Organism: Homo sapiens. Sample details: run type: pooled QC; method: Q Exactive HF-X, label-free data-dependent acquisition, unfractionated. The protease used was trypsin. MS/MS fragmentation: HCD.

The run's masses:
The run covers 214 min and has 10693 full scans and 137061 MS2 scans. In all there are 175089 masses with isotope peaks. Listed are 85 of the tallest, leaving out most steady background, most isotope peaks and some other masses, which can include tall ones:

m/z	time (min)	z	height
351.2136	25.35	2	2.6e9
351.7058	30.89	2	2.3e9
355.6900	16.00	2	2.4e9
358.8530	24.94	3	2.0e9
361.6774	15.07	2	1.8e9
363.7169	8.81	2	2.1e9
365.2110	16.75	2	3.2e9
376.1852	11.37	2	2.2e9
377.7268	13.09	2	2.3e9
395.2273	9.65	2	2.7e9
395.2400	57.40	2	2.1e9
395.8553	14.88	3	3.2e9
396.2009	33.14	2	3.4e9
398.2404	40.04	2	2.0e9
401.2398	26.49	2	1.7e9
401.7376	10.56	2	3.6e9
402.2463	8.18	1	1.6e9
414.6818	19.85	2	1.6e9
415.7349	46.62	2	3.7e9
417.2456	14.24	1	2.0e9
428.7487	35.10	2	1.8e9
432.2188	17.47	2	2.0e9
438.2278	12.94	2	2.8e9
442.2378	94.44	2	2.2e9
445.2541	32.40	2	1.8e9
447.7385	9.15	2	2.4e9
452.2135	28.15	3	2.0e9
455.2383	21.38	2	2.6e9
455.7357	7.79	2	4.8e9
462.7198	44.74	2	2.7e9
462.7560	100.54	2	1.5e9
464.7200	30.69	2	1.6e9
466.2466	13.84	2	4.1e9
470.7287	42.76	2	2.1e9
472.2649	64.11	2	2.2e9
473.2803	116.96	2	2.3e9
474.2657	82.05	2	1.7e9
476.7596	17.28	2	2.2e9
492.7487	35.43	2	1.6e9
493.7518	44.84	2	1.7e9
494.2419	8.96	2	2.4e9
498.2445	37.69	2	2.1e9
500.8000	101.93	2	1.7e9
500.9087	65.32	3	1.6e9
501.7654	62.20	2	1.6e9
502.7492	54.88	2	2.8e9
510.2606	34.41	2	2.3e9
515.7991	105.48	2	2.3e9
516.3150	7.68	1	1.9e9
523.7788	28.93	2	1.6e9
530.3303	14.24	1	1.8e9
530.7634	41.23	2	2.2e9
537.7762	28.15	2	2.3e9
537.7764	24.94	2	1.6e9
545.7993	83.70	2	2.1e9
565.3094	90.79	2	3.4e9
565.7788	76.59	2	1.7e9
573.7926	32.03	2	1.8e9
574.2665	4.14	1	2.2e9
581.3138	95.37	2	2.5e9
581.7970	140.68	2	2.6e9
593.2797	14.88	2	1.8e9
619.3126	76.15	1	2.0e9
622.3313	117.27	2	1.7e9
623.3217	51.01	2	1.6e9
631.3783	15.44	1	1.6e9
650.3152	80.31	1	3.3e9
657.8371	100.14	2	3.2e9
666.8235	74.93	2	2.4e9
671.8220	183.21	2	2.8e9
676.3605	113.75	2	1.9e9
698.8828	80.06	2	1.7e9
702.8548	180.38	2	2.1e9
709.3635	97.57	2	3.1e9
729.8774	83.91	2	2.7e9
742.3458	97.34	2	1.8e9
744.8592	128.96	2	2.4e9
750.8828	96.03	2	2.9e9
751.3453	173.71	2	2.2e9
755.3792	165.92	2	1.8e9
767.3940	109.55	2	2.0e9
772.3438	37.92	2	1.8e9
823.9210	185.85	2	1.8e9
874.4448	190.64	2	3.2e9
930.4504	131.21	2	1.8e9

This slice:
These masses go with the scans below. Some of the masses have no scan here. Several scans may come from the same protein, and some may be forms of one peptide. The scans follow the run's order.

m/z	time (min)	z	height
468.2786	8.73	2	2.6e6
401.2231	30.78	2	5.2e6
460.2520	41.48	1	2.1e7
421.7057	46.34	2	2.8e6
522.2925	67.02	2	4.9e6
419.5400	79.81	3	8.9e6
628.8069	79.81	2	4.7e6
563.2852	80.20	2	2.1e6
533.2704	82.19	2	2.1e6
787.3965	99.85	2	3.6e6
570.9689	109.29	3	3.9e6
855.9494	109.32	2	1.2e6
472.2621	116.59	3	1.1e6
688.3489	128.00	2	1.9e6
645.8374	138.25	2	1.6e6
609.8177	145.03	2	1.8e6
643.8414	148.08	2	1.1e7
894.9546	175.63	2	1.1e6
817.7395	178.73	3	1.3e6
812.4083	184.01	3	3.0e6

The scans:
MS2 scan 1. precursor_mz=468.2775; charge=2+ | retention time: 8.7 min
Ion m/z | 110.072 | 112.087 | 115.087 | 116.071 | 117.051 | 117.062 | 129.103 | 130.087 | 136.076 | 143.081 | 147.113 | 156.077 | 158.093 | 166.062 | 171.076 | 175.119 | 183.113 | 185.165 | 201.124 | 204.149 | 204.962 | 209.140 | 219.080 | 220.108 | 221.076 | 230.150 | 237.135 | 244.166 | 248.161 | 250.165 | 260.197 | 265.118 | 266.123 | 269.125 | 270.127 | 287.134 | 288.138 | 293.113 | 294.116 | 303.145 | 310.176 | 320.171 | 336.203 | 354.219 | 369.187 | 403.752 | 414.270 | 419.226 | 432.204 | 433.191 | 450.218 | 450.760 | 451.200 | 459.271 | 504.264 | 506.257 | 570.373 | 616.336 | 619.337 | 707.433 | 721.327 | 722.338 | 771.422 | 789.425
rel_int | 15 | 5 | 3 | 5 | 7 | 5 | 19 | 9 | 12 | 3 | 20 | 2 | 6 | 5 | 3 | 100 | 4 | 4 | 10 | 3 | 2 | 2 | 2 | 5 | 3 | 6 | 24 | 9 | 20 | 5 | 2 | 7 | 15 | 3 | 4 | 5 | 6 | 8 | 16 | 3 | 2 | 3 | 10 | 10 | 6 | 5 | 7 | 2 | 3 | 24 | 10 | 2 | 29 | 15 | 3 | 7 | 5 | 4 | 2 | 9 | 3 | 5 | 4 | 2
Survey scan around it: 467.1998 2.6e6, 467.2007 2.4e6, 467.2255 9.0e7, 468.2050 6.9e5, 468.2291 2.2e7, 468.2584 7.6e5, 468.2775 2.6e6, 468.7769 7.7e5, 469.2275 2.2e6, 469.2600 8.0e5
Call: EVHRPGLK 99%
Peak annotations: 147.113 y1, 260.197 y2, 414.270 y4, 570.373 y5, 707.433 y6, 354.219 y6²⁺, 403.752 y7²⁺, 619.337 b5, 789.425 b7, 129.103 y1-H2O, 130.087 y1-NH3, 504.264 b4-H2O, 771.422 b7-H2O, 201.124 a2, 459.271 p-H2O²⁺, 110.072 immonium H, 112.087 immonium R-NH3

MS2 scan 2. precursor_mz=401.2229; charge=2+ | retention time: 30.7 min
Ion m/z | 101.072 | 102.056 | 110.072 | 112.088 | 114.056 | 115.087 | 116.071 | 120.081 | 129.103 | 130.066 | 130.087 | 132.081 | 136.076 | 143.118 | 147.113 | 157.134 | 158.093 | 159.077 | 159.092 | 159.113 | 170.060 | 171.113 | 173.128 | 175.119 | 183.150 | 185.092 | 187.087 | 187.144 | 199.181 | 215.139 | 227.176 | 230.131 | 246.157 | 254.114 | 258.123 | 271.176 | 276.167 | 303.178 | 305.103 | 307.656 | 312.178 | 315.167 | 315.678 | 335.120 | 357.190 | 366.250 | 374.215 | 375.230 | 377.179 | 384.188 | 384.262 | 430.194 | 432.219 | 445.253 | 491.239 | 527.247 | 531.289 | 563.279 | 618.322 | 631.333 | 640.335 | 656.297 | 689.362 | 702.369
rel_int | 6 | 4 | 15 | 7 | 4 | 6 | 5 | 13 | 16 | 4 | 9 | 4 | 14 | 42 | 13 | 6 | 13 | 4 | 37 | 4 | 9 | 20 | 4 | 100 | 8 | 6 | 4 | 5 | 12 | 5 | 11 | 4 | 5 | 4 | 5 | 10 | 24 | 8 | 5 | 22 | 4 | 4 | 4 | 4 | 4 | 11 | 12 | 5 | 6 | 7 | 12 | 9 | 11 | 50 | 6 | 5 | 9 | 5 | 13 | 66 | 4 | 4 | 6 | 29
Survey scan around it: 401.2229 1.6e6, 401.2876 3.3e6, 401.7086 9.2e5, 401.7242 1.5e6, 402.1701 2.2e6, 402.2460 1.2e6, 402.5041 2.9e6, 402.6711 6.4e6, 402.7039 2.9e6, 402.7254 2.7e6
Call: VAWAQAR 99%
Peak annotations: 175.119 y1, 246.157 y2, 374.215 y3, 445.253 y4, 631.333 y5, 702.369 y6, 171.113 b2, 357.190 b3, 158.093 y1-NH3, 307.656 y5-NH3²⁺, 143.118 a2, 230.131 int AW-CO, 258.123 int AW, 101.072 immonium Q, 112.088 immonium R-NH3, 159.092 immonium W

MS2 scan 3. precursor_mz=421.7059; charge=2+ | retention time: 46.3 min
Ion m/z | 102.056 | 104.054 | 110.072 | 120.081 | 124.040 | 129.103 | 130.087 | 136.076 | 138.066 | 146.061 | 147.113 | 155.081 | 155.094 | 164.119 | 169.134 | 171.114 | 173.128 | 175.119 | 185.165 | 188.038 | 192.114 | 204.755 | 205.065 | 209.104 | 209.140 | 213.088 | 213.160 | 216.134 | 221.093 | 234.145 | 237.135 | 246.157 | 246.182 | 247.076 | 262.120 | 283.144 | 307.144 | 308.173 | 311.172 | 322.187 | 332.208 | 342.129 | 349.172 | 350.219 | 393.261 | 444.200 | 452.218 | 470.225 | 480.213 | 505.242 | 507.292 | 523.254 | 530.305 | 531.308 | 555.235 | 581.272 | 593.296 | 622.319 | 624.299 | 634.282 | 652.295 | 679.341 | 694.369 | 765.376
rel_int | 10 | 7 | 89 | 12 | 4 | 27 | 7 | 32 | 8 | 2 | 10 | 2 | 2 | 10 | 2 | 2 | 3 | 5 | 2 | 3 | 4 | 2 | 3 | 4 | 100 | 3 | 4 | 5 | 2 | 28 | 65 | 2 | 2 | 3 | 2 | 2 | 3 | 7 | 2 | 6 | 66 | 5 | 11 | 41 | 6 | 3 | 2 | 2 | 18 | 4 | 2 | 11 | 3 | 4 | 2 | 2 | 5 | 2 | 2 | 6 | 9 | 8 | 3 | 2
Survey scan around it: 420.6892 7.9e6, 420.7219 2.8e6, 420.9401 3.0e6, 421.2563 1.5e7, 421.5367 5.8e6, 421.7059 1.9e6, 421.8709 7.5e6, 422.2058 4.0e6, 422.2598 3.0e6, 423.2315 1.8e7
Call: YGDAW[+3.9949]VK 40%
Peak annotations: 147.113 y1, 246.182 y2, 507.292 y4, 622.319 y5, 679.341 y6, 221.093 b2, 129.103 y1-H2O, 130.087 y1-NH3, 136.076 immonium Y

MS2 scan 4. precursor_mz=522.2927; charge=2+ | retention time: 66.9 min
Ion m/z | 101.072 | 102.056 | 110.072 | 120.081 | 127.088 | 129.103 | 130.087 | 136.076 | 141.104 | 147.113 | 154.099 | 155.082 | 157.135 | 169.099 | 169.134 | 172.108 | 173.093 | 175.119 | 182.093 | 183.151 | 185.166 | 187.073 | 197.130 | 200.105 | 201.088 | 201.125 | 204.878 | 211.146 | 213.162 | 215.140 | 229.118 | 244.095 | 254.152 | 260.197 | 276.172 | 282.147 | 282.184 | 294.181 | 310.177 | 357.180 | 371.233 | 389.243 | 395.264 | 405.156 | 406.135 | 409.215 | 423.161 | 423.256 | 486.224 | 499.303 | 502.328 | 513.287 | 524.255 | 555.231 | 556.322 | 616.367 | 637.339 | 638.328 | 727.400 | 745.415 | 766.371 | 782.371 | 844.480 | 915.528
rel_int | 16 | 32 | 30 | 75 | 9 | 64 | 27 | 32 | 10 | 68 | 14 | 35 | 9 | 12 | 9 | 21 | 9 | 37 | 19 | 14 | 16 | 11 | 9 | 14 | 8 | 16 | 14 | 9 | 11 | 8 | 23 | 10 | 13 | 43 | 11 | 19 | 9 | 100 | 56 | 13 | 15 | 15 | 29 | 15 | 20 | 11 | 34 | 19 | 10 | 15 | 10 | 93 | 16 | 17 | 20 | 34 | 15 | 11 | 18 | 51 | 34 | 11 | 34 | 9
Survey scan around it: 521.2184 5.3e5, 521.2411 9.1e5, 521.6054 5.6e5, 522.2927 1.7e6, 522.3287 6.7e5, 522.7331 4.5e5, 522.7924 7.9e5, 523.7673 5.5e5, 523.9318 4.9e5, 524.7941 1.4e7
Call: QAVENIELK 99%
Peak annotations: 147.113 y1, 260.197 y2, 389.243 y3, 502.328 y4, 616.367 y5, 745.415 y6, 844.480 y7, 915.528 y8, 200.105 b2, 129.103 y1-H2O, 130.087 y1-NH3, 371.233 y3-H2O, 727.400 y6-H2O, 182.093 b2-H2O, 282.147 b3-NH3, 524.255 b5-H2O, 637.339 b6-H2O, 638.328 b6-NH3, 766.371 b7-H2O, 101.072 a1, 172.108 a2, 513.287 p-H2O²⁺, 357.180 int ENI, 486.224 int ENIE, 102.056 immonium E

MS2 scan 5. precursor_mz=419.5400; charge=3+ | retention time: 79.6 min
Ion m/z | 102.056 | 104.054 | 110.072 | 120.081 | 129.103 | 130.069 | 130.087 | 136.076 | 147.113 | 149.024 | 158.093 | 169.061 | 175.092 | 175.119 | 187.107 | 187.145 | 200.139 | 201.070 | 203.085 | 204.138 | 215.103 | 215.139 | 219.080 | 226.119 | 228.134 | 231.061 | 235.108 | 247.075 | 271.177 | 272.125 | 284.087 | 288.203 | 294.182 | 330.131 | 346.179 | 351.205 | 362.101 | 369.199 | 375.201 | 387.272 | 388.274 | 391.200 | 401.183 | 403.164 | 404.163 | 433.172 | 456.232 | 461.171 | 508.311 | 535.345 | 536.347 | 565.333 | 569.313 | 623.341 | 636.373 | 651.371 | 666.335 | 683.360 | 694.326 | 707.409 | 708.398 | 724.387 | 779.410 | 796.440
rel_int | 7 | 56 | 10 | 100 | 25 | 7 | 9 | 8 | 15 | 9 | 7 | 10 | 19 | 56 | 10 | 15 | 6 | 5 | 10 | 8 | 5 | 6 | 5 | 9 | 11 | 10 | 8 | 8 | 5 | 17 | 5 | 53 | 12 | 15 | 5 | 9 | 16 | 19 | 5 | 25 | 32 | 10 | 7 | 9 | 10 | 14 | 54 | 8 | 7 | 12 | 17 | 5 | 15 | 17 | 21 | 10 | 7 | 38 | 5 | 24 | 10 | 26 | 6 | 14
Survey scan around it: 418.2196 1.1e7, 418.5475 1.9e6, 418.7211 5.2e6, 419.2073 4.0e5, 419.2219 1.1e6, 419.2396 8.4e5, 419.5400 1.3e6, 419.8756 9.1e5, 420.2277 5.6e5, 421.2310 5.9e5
Call: MDDVINISGHR 99%
Peak annotations: 175.119 y1, 369.199 y3, 456.232 y4, 569.313 y5, 683.360 y6, 796.440 y7, 247.075 b2, 362.101 b3, 461.171 b4, 158.093 y1-NH3, 666.335 y6-NH3, 779.410 y7-NH3, 219.080 a2, 433.172 a4, 330.131 int DDV, 104.054 immonium M, 110.072 immonium H

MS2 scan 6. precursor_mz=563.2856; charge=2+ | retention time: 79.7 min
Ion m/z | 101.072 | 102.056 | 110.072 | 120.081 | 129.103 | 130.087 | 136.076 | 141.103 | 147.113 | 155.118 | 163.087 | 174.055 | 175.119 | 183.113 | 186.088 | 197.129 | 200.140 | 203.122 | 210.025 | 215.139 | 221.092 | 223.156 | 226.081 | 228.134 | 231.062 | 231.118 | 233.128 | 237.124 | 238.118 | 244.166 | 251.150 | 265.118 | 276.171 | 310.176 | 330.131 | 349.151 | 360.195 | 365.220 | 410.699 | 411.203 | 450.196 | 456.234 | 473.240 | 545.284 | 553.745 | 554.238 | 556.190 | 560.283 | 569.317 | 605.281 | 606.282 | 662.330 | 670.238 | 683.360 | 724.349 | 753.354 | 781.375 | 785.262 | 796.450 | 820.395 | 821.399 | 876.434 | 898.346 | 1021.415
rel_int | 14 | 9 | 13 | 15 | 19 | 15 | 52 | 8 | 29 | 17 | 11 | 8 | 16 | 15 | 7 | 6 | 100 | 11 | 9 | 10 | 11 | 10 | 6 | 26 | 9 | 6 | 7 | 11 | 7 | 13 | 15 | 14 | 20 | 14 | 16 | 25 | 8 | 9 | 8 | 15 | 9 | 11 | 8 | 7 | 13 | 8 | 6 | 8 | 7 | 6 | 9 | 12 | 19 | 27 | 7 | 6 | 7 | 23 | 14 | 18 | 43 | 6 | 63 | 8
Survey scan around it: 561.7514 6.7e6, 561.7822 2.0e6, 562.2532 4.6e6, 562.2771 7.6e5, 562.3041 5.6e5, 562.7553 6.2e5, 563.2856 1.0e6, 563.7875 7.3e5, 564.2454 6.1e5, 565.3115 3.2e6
Relative to scan 5, this peptide measures about 131.04 Da lighter. Recurring here: scan 5's y1, y4, y5, y6 and y7. Moved by the same mass: that scan's b3 to 231.062 (b2 here), b4 to 330.131 (b3 here).
Call: DDVINISGHR 90%
Peak annotations: 175.119 y1, 456.234 y4, 569.317 y5, 683.360 y6, 796.450 y7, 231.062 b2, 330.131 b3, 110.072 immonium H

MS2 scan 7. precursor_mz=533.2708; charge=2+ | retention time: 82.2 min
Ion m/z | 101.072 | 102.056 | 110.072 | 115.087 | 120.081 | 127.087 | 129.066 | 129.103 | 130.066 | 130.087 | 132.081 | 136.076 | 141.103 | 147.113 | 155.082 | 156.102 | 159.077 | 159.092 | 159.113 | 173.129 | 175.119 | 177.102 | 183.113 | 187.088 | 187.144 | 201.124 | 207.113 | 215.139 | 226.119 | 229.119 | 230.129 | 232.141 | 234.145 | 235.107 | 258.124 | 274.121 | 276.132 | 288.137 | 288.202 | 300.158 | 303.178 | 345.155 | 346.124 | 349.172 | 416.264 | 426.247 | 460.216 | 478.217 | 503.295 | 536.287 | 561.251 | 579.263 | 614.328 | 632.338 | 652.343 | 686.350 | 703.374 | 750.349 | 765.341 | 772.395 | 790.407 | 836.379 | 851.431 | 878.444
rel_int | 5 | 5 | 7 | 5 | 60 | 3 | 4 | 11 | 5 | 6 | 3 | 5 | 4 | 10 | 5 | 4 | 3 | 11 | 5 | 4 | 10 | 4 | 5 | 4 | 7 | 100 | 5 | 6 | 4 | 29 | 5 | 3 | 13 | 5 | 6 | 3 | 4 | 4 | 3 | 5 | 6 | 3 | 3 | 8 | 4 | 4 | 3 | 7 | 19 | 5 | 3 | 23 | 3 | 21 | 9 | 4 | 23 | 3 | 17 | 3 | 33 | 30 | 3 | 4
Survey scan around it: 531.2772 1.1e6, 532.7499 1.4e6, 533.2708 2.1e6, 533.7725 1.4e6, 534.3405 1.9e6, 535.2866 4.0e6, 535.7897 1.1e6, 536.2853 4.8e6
Call: AGFSAESLAGR 99%
Peak annotations: 175.119 y1, 232.141 y2, 303.178 y3, 416.264 y4, 503.295 y5, 632.338 y6, 703.374 y7, 790.407 y8, 129.066 b2, 276.132 b3, 614.328 y6-H2O, 686.350 y7-NH3, 772.395 y8-H2O, 258.124 b3-H2O, 345.155 b4-H2O, 101.072 a2, 102.056 immonium E, 120.081 immonium F

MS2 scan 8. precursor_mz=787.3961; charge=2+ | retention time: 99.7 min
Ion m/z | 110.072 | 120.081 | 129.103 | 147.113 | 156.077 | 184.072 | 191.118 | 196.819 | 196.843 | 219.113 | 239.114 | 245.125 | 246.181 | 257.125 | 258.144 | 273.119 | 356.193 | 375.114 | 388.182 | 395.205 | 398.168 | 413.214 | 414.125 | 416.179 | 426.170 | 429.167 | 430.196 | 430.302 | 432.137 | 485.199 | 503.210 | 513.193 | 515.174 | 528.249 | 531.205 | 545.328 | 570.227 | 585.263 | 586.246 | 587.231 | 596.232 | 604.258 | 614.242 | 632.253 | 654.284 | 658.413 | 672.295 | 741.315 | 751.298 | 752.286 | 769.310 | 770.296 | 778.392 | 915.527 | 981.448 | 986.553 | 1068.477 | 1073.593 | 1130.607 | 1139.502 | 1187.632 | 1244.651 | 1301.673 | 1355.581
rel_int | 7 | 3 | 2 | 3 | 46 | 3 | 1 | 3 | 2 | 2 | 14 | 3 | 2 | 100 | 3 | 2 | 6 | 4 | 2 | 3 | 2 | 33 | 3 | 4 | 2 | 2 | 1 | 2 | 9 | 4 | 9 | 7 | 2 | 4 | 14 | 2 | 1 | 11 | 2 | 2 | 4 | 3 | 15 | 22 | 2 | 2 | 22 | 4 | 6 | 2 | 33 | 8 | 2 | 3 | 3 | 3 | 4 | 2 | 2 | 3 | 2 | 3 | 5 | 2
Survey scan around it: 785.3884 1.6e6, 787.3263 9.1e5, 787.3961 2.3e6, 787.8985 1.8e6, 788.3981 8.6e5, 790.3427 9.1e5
Call: GSGAGGGGSAEQLDALVK 90%
Peak annotations: 147.113 y1, 246.181 y2, 430.302 y4, 545.328 y5, 658.413 y6, 915.527 y8, 986.553 y9, 1073.593 y10, 1130.607 y11, 1187.632 y12, 1244.651 y13, 1301.673 y14, 273.119 b4, 129.103 y1-H2O, 184.072 b3-H2O, 426.170 b7-H2O, 570.227 b9-H2O, 770.296 b11-H2O, 245.125 a4, 778.392 p-H2O²⁺

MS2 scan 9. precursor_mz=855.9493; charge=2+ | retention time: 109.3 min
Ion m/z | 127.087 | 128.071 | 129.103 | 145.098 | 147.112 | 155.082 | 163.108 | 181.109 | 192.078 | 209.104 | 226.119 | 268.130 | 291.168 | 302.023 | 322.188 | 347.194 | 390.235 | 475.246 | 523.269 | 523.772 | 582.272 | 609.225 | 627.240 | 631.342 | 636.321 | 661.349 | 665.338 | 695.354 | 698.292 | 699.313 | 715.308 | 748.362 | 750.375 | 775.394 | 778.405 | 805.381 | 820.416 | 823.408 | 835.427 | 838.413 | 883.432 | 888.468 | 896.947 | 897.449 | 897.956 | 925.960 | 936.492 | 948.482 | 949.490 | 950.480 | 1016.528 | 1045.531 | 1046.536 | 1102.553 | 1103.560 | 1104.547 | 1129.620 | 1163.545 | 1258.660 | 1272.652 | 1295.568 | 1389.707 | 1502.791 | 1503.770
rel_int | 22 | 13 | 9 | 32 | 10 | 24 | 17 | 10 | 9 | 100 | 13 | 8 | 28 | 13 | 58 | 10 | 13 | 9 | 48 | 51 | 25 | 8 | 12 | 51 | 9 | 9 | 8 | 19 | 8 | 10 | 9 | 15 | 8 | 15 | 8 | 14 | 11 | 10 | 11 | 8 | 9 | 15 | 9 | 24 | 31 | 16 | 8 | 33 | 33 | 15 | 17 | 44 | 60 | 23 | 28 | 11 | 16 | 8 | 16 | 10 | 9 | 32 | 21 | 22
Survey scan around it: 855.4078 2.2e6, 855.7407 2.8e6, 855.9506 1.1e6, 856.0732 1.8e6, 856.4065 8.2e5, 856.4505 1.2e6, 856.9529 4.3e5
Call: AHIMEIQLNGGTVAEK 99%
Peak annotations: 147.112 y1, 347.194 y3, 661.349 y7, 775.394 y8, 888.468 y9, 1016.528 y10, 1129.620 y11, 1258.660 y12, 1389.707 y13, 1502.791 y14, 820.416 y15²⁺, 209.104 b2, 322.188 b3, 582.272 b5, 695.354 b6, 823.408 b7, 936.492 b8, 129.103 y1-H2O, 181.109 a2

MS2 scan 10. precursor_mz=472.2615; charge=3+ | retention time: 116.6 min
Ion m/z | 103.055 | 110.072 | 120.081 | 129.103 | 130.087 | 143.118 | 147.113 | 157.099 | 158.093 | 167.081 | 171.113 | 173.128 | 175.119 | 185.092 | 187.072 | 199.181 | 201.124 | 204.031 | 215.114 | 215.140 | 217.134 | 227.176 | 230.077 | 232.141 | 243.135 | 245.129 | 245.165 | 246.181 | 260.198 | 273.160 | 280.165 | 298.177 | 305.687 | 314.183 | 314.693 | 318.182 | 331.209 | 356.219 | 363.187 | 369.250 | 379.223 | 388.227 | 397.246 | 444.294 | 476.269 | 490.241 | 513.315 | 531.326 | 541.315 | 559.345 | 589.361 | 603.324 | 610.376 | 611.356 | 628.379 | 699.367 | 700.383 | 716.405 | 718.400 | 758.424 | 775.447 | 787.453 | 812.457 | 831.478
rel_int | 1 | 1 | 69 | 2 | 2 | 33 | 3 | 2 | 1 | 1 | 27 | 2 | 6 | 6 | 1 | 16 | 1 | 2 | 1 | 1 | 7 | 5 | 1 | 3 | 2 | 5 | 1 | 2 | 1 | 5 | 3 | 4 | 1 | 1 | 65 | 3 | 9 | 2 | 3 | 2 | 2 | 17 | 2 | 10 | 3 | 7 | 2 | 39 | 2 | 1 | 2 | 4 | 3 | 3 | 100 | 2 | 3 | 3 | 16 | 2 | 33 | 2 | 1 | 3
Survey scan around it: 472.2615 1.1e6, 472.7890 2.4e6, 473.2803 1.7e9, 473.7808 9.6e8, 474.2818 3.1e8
Call: KSPESVALIWER 90%
Peak annotations: 175.119 y1, 490.241 y3, 603.324 y4, 716.405 y5, 787.453 y6, 157.099 b3²⁺, 699.367 b7, 812.457 b8, 158.093 y1-NH3

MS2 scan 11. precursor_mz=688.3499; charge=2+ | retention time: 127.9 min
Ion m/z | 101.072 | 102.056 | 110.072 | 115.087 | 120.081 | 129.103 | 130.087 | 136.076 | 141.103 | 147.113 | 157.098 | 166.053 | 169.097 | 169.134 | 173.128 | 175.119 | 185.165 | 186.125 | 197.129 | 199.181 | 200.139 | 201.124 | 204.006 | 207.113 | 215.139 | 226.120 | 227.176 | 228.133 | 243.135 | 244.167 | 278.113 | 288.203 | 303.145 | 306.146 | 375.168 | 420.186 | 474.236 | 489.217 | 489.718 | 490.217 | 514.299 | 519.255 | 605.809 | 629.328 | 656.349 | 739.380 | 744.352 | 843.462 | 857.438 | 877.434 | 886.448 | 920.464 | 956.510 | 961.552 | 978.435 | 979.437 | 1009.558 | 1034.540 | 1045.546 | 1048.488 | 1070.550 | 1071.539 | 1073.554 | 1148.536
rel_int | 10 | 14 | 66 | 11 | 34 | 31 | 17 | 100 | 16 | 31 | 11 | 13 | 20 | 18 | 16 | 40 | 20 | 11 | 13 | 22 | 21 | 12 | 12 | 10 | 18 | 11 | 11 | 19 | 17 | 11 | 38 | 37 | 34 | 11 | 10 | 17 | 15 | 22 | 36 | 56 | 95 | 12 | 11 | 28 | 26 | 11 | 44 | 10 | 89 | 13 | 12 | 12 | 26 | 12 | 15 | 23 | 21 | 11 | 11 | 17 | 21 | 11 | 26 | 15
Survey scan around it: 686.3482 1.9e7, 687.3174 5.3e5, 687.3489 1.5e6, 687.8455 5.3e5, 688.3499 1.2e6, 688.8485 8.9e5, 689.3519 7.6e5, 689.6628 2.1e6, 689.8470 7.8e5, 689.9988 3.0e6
Call: AAYNVLDDPELR 99%
Peak annotations: 175.119 y1, 288.203 y2, 514.299 y4, 629.328 y5, 744.352 y6, 857.438 y7, 956.510 y8, 1070.550 y9, 306.146 b3, 420.186 b4, 519.255 b5, 115.087 a2, 102.056 immonium E, 136.076 immonium Y

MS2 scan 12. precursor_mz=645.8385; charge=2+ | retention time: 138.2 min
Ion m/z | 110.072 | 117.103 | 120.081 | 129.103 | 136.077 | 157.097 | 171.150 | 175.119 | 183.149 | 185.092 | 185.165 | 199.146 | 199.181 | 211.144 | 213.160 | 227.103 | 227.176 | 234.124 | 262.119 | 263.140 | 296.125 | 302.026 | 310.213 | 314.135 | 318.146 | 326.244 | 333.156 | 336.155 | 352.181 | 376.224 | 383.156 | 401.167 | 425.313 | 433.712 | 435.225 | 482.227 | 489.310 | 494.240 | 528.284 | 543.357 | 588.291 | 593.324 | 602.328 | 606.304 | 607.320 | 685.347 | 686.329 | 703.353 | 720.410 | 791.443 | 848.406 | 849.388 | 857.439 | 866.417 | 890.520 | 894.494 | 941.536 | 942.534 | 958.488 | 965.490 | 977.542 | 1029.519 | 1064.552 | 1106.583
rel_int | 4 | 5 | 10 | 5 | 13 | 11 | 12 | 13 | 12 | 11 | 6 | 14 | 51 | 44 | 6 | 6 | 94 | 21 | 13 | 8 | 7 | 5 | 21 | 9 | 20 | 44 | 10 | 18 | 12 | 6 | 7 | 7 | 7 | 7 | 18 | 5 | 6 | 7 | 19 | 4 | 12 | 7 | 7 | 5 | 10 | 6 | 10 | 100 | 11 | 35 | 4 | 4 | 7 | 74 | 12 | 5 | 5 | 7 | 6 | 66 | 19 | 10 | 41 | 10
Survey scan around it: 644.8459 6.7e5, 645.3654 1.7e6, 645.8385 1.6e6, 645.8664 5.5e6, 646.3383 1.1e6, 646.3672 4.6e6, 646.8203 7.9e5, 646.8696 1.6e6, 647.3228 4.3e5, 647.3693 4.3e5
Call: SPESVALIW[+3.9949]ER 90%
Peak annotations: 175.119 y1, 494.240 y3, 607.320 y4, 720.410 y5, 791.443 y6, 890.520 y7, 977.542 y8, 1106.583 y9, 602.328 y10²⁺, 185.092 b2, 314.135 b3, 401.167 b4, 593.324 y10-H2O²⁺, 296.125 b3-H2O, 383.156 b4-H2O, 482.227 b5-H2O, 157.097 a2

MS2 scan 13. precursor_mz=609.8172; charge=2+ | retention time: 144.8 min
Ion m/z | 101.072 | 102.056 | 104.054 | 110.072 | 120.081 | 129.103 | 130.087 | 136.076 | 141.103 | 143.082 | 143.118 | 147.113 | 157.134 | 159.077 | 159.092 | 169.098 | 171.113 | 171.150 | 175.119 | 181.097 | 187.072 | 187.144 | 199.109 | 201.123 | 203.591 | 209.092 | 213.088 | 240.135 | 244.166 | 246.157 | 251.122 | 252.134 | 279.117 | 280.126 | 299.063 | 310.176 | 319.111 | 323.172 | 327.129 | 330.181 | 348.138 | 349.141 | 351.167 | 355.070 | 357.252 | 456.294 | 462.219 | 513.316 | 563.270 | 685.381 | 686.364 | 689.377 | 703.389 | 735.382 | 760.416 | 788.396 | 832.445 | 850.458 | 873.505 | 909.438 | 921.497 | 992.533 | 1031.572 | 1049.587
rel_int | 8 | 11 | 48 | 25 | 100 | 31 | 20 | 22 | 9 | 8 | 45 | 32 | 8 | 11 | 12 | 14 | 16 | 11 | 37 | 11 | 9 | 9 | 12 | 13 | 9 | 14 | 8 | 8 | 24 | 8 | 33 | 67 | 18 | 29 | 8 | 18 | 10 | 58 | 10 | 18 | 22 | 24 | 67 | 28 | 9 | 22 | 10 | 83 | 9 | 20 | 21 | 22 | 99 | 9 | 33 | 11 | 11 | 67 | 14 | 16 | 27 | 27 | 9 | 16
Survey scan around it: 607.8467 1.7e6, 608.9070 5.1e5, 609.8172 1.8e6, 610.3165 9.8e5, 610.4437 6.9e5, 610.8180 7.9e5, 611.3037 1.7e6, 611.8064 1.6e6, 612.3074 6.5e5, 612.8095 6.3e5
Call: EPAAFW[+3.9949]GPLAR 90%
Peak annotations: 175.119 y1, 246.157 y2, 456.294 y4, 513.316 y5, 703.389 y6, 850.458 y7, 921.497 y8, 992.533 y9, 686.364 y6-NH3, 209.092 b2-H2O, 280.126 b3-H2O, 351.167 b4-H2O, 102.056 a1, 199.109 a2, 141.103 int PA-CO, 143.082 int AA, 169.098 int PA, 240.135 int PAA, 120.081 immonium F, 159.092 immonium W

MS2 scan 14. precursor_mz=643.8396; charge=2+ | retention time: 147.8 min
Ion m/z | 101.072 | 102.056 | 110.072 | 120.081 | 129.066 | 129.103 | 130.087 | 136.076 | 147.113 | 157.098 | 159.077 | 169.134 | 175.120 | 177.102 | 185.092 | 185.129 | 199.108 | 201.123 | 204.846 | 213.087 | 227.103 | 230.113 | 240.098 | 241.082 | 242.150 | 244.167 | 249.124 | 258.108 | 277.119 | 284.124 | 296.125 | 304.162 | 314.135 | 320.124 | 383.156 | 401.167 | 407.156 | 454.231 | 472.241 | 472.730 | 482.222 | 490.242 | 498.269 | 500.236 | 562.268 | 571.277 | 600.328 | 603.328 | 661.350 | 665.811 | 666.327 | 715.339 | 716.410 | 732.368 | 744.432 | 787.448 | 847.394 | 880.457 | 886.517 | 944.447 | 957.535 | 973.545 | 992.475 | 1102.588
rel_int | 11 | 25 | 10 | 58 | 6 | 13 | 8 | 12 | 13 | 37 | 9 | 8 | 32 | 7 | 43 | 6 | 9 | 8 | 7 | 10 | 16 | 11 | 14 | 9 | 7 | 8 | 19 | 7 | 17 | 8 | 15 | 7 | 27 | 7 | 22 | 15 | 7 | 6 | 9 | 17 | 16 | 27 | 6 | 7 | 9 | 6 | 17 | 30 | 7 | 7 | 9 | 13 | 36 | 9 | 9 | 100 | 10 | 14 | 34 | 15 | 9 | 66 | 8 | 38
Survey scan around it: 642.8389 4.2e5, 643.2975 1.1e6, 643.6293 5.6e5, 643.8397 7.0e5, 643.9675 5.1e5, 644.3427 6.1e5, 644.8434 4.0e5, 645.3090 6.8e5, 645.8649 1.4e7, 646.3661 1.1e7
Against scan 12, this peptide measures about 4.00 Da lighter. Recurring here: that scan's b2, b3, b4 and y1. Shifted by that mass: scan 12's y3 to 490.242, y4 to 603.328, y5 to 716.410, y6 to 787.448, y7 to 886.517.
Call: SPESVALIWER 99%
Peak annotations: 175.120 y1, 304.162 y2, 490.242 y3, 603.328 y4, 716.410 y5, 787.448 y6, 886.517 y7, 973.545 y8, 1102.588 y9, 600.328 y10²⁺, 185.092 b2, 314.135 b3, 401.167 b4, 500.236 b5, 571.277 b6, 296.125 b3-H2O, 383.156 b4-H2O, 482.222 b5-H2O, 157.098 a2, 472.241 a5, 185.129 int AL, 199.108 int PE-CO, 227.103 int PE, 102.056 immonium E

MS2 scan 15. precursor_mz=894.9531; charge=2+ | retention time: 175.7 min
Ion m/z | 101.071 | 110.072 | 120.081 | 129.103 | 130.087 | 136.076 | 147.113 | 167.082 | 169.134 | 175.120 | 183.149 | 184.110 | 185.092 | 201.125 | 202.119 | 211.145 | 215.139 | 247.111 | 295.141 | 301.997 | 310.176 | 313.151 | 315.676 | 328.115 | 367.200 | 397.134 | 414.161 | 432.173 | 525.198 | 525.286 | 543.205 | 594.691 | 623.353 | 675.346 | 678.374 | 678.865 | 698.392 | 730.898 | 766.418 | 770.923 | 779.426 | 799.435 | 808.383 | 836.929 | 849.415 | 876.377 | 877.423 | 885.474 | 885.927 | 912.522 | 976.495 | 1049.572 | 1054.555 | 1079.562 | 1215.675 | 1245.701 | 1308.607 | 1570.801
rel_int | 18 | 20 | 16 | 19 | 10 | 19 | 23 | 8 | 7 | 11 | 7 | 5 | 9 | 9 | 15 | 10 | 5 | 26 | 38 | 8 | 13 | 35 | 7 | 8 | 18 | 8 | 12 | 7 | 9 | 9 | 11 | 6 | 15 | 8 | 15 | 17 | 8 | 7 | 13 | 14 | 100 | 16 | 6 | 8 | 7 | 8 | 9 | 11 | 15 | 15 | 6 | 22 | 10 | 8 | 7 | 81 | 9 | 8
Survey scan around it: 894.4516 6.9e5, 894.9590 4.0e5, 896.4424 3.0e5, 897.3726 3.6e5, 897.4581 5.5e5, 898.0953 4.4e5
Call: DDPSQPVHLTAFLGYK as its M+1 isotope 99%
Peak annotations: 147.113 y1, 310.176 y2, 367.200 y3, 698.392 y6, 799.435 y7, 912.522 y8, 1049.572 y9, 525.286 y9²⁺, 1245.701 y11, 623.353 y11²⁺, 730.898 y13²⁺, 779.426 y14²⁺, 836.929 y15²⁺, 328.115 b3, 543.205 b5, 876.377 b8, 1308.607 b12, 129.103 y1-H2O, 130.087 y1-NH3, 678.374 y12-H2O²⁺, 678.865 y12-NH3²⁺, 770.923 y14-NH3²⁺, 397.134 b4-H2O, 525.198 b5-H2O, 885.927 p-NH3²⁺, 167.082 int PS-H2O, 185.092 int PS, 215.139 int LT, 295.141 int PSQ-H2O, 313.151 int PSQ, 101.071 immonium Q, 110.072 immonium H, 120.081 immonium F, 136.076 immonium Y

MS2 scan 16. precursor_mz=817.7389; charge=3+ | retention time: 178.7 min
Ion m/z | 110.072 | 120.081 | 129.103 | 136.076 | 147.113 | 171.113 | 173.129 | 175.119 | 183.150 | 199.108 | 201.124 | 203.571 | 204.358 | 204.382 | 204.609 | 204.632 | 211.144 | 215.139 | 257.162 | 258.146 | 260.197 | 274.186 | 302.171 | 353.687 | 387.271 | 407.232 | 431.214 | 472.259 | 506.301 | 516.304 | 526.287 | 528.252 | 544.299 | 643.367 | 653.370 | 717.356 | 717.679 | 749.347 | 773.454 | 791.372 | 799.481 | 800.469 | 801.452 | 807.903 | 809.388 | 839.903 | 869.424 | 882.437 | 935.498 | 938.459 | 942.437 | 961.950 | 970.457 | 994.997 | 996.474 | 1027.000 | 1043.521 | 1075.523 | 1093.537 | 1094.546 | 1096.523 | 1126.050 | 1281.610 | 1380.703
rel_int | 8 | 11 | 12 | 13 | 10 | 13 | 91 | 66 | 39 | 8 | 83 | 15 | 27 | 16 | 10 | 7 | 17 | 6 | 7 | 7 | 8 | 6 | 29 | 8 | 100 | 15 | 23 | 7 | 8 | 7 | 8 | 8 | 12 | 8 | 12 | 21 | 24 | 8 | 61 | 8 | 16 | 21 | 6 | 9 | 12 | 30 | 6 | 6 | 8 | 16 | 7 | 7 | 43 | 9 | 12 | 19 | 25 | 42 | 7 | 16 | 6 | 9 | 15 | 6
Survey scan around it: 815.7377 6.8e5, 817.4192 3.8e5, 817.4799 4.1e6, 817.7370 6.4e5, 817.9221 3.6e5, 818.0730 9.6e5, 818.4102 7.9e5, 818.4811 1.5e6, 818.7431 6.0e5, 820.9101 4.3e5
Call: SITPLGGFPHYGEVNNDFVM[+15.9949]LK 99%
Peak annotations: 147.113 y1, 260.197 y2, 407.232 y3, 506.301 y4, 653.370 y5, 882.437 y7, 996.474 y8, 1281.610 y11, 791.372 y13²⁺, 839.903 y14²⁺, 970.457 y17²⁺, 1027.000 y18²⁺, 1075.523 y19²⁺, 717.356 y19³⁺, 1126.050 y20²⁺, 201.124 b2, 302.171 b3, 1096.523 b20²⁺, 129.103 y1-H2O, 807.903 y14-CH4SO²⁺, 938.459 y17-CH4SO²⁺, 961.950 y17-NH3²⁺, 994.997 y18-CH4SO²⁺, 1043.521 y19-CH4SO²⁺, 173.129 a2, 171.113 int LG, 183.150 int PL-CO, 199.108 int TP, 211.144 int PL, 215.139 int IT, 472.259 int PLGGF, 110.072 immonium H, 120.081 immonium F, 136.076 immonium Y

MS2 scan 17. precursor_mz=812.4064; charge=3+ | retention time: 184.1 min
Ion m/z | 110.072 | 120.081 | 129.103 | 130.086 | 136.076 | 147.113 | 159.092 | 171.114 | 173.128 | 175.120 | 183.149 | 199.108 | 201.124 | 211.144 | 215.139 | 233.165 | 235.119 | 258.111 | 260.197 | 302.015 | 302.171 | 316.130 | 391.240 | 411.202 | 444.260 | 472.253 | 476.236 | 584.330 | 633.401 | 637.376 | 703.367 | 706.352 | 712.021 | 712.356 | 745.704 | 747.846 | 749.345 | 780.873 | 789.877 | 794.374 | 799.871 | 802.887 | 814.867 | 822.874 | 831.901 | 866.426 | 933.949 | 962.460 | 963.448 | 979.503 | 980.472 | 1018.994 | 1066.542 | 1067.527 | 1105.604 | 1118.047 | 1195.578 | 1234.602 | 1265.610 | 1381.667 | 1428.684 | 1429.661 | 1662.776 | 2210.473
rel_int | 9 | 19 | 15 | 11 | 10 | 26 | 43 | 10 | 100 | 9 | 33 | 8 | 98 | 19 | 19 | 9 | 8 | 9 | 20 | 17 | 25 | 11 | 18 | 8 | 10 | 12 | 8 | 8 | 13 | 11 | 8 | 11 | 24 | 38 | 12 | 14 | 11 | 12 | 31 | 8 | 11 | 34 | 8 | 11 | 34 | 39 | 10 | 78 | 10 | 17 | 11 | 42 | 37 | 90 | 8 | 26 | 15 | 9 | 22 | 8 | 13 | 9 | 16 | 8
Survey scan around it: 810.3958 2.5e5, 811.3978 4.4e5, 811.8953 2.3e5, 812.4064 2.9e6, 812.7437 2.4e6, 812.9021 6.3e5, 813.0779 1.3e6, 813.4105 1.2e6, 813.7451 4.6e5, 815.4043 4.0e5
Relative to scan 16, the neutral mass is about 16.00 Da lighter. The peaks in common include that scan's b2, b3, y1 and y2. Moved by the same mass, divided by the ion's charge: scan 16's y3 to 391.240, y5 to 637.376, y11 to 1265.610, y14²⁺ to 831.901, y17²⁺ to 962.460.
Call: SITPLGGFPHYGEVNNDFVMLK 99%
Peak annotations: 147.113 y1, 260.197 y2, 391.240 y3, 637.376 y5, 1265.610 y11, 1428.684 y12, 1662.776 y14, 831.901 y14²⁺, 933.949 y16²⁺, 962.460 y17²⁺, 1018.994 y18²⁺, 1067.527 y19²⁺, 712.021 y19³⁺, 1118.047 y20²⁺, 745.704 y20³⁺, 201.124 b2, 302.171 b3, 129.103 y1-H2O, 130.086 y1-NH3, 963.448 y8-NH3, 173.128 a2, 171.114 int LG, 183.149 int PL-CO, 199.108 int TP, 211.144 int PL, 215.139 int IT, 235.119 int PH, 472.253 int PLGGF, 110.072 immonium H, 120.081 immonium F, 136.076 immonium Y, 712.356 y19³⁺ M+1

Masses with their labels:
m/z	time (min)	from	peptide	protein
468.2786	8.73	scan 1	EVHRPGLK	RPL3L
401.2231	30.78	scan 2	VAWAQAR	RPL3L
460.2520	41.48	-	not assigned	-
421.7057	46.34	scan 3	YGDAW[+3.9949]VK (only a guess)	ACSS1, if the peptide is right
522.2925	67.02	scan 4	QAVENIELK	RPL3L
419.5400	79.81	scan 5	MDDVINISGHR	ACSS1
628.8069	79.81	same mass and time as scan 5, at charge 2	MDDVINISGHR	ACSS1
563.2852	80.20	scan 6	DDVINISGHR	ACSS1
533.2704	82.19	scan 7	AGFSAESLAGR	ACSS1
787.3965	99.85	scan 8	GSGAGGGGSAEQLDALVK	GLRX5
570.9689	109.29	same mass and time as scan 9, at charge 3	AHIMEIQLNGGTVAEK	RPL3L
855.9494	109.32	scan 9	AHIMEIQLNGGTVAEK	RPL3L
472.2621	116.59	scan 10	KSPESVALIWER	ACSS1
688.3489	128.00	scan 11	AAYNVLDDPELR	GLRX5
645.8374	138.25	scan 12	SPESVALIW[+3.9949]ER	ACSS1
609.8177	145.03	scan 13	EPAAFW[+3.9949]GPLAR	ACSS1
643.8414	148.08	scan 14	SPESVALIWER	ACSS1
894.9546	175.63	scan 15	DDPSQPVHLTAFLGYK as its M+1 isotope	RPL3L
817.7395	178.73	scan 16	SITPLGGFPHYGEVNNDFVM[+15.9949]LK	RPL3L
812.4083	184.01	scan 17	SITPLGGFPHYGEVNNDFVMLK	RPL3L

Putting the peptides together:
- Scans 1, 2, 4, 9, 15, 16 and 17: 6 peptides of Ribosomal protein uL3-like (RPL3L, Q92901). These scans cover residues 35-50, 59-66, 178-200, 313-334 and 358-366 of its 407 residues.
- Scans 5, 6, 7, 10, 12, 13 and 14: 6 peptides of Acetyl-coenzyme A synthetase 2-like, mitochondrial (ACSS1, Q9NUB1). These scans cover residues 68-78, 121-132, 197-207 and 549-559 of its 689 residues. Scan 3 may belong here too.
- Scans 8 and 11: 2 peptides of Glutaredoxin-related protein 5, mitochondrial (GLRX5, Q86SX6). These scans cover residues 33-50 and 86-97 of its 157 residues.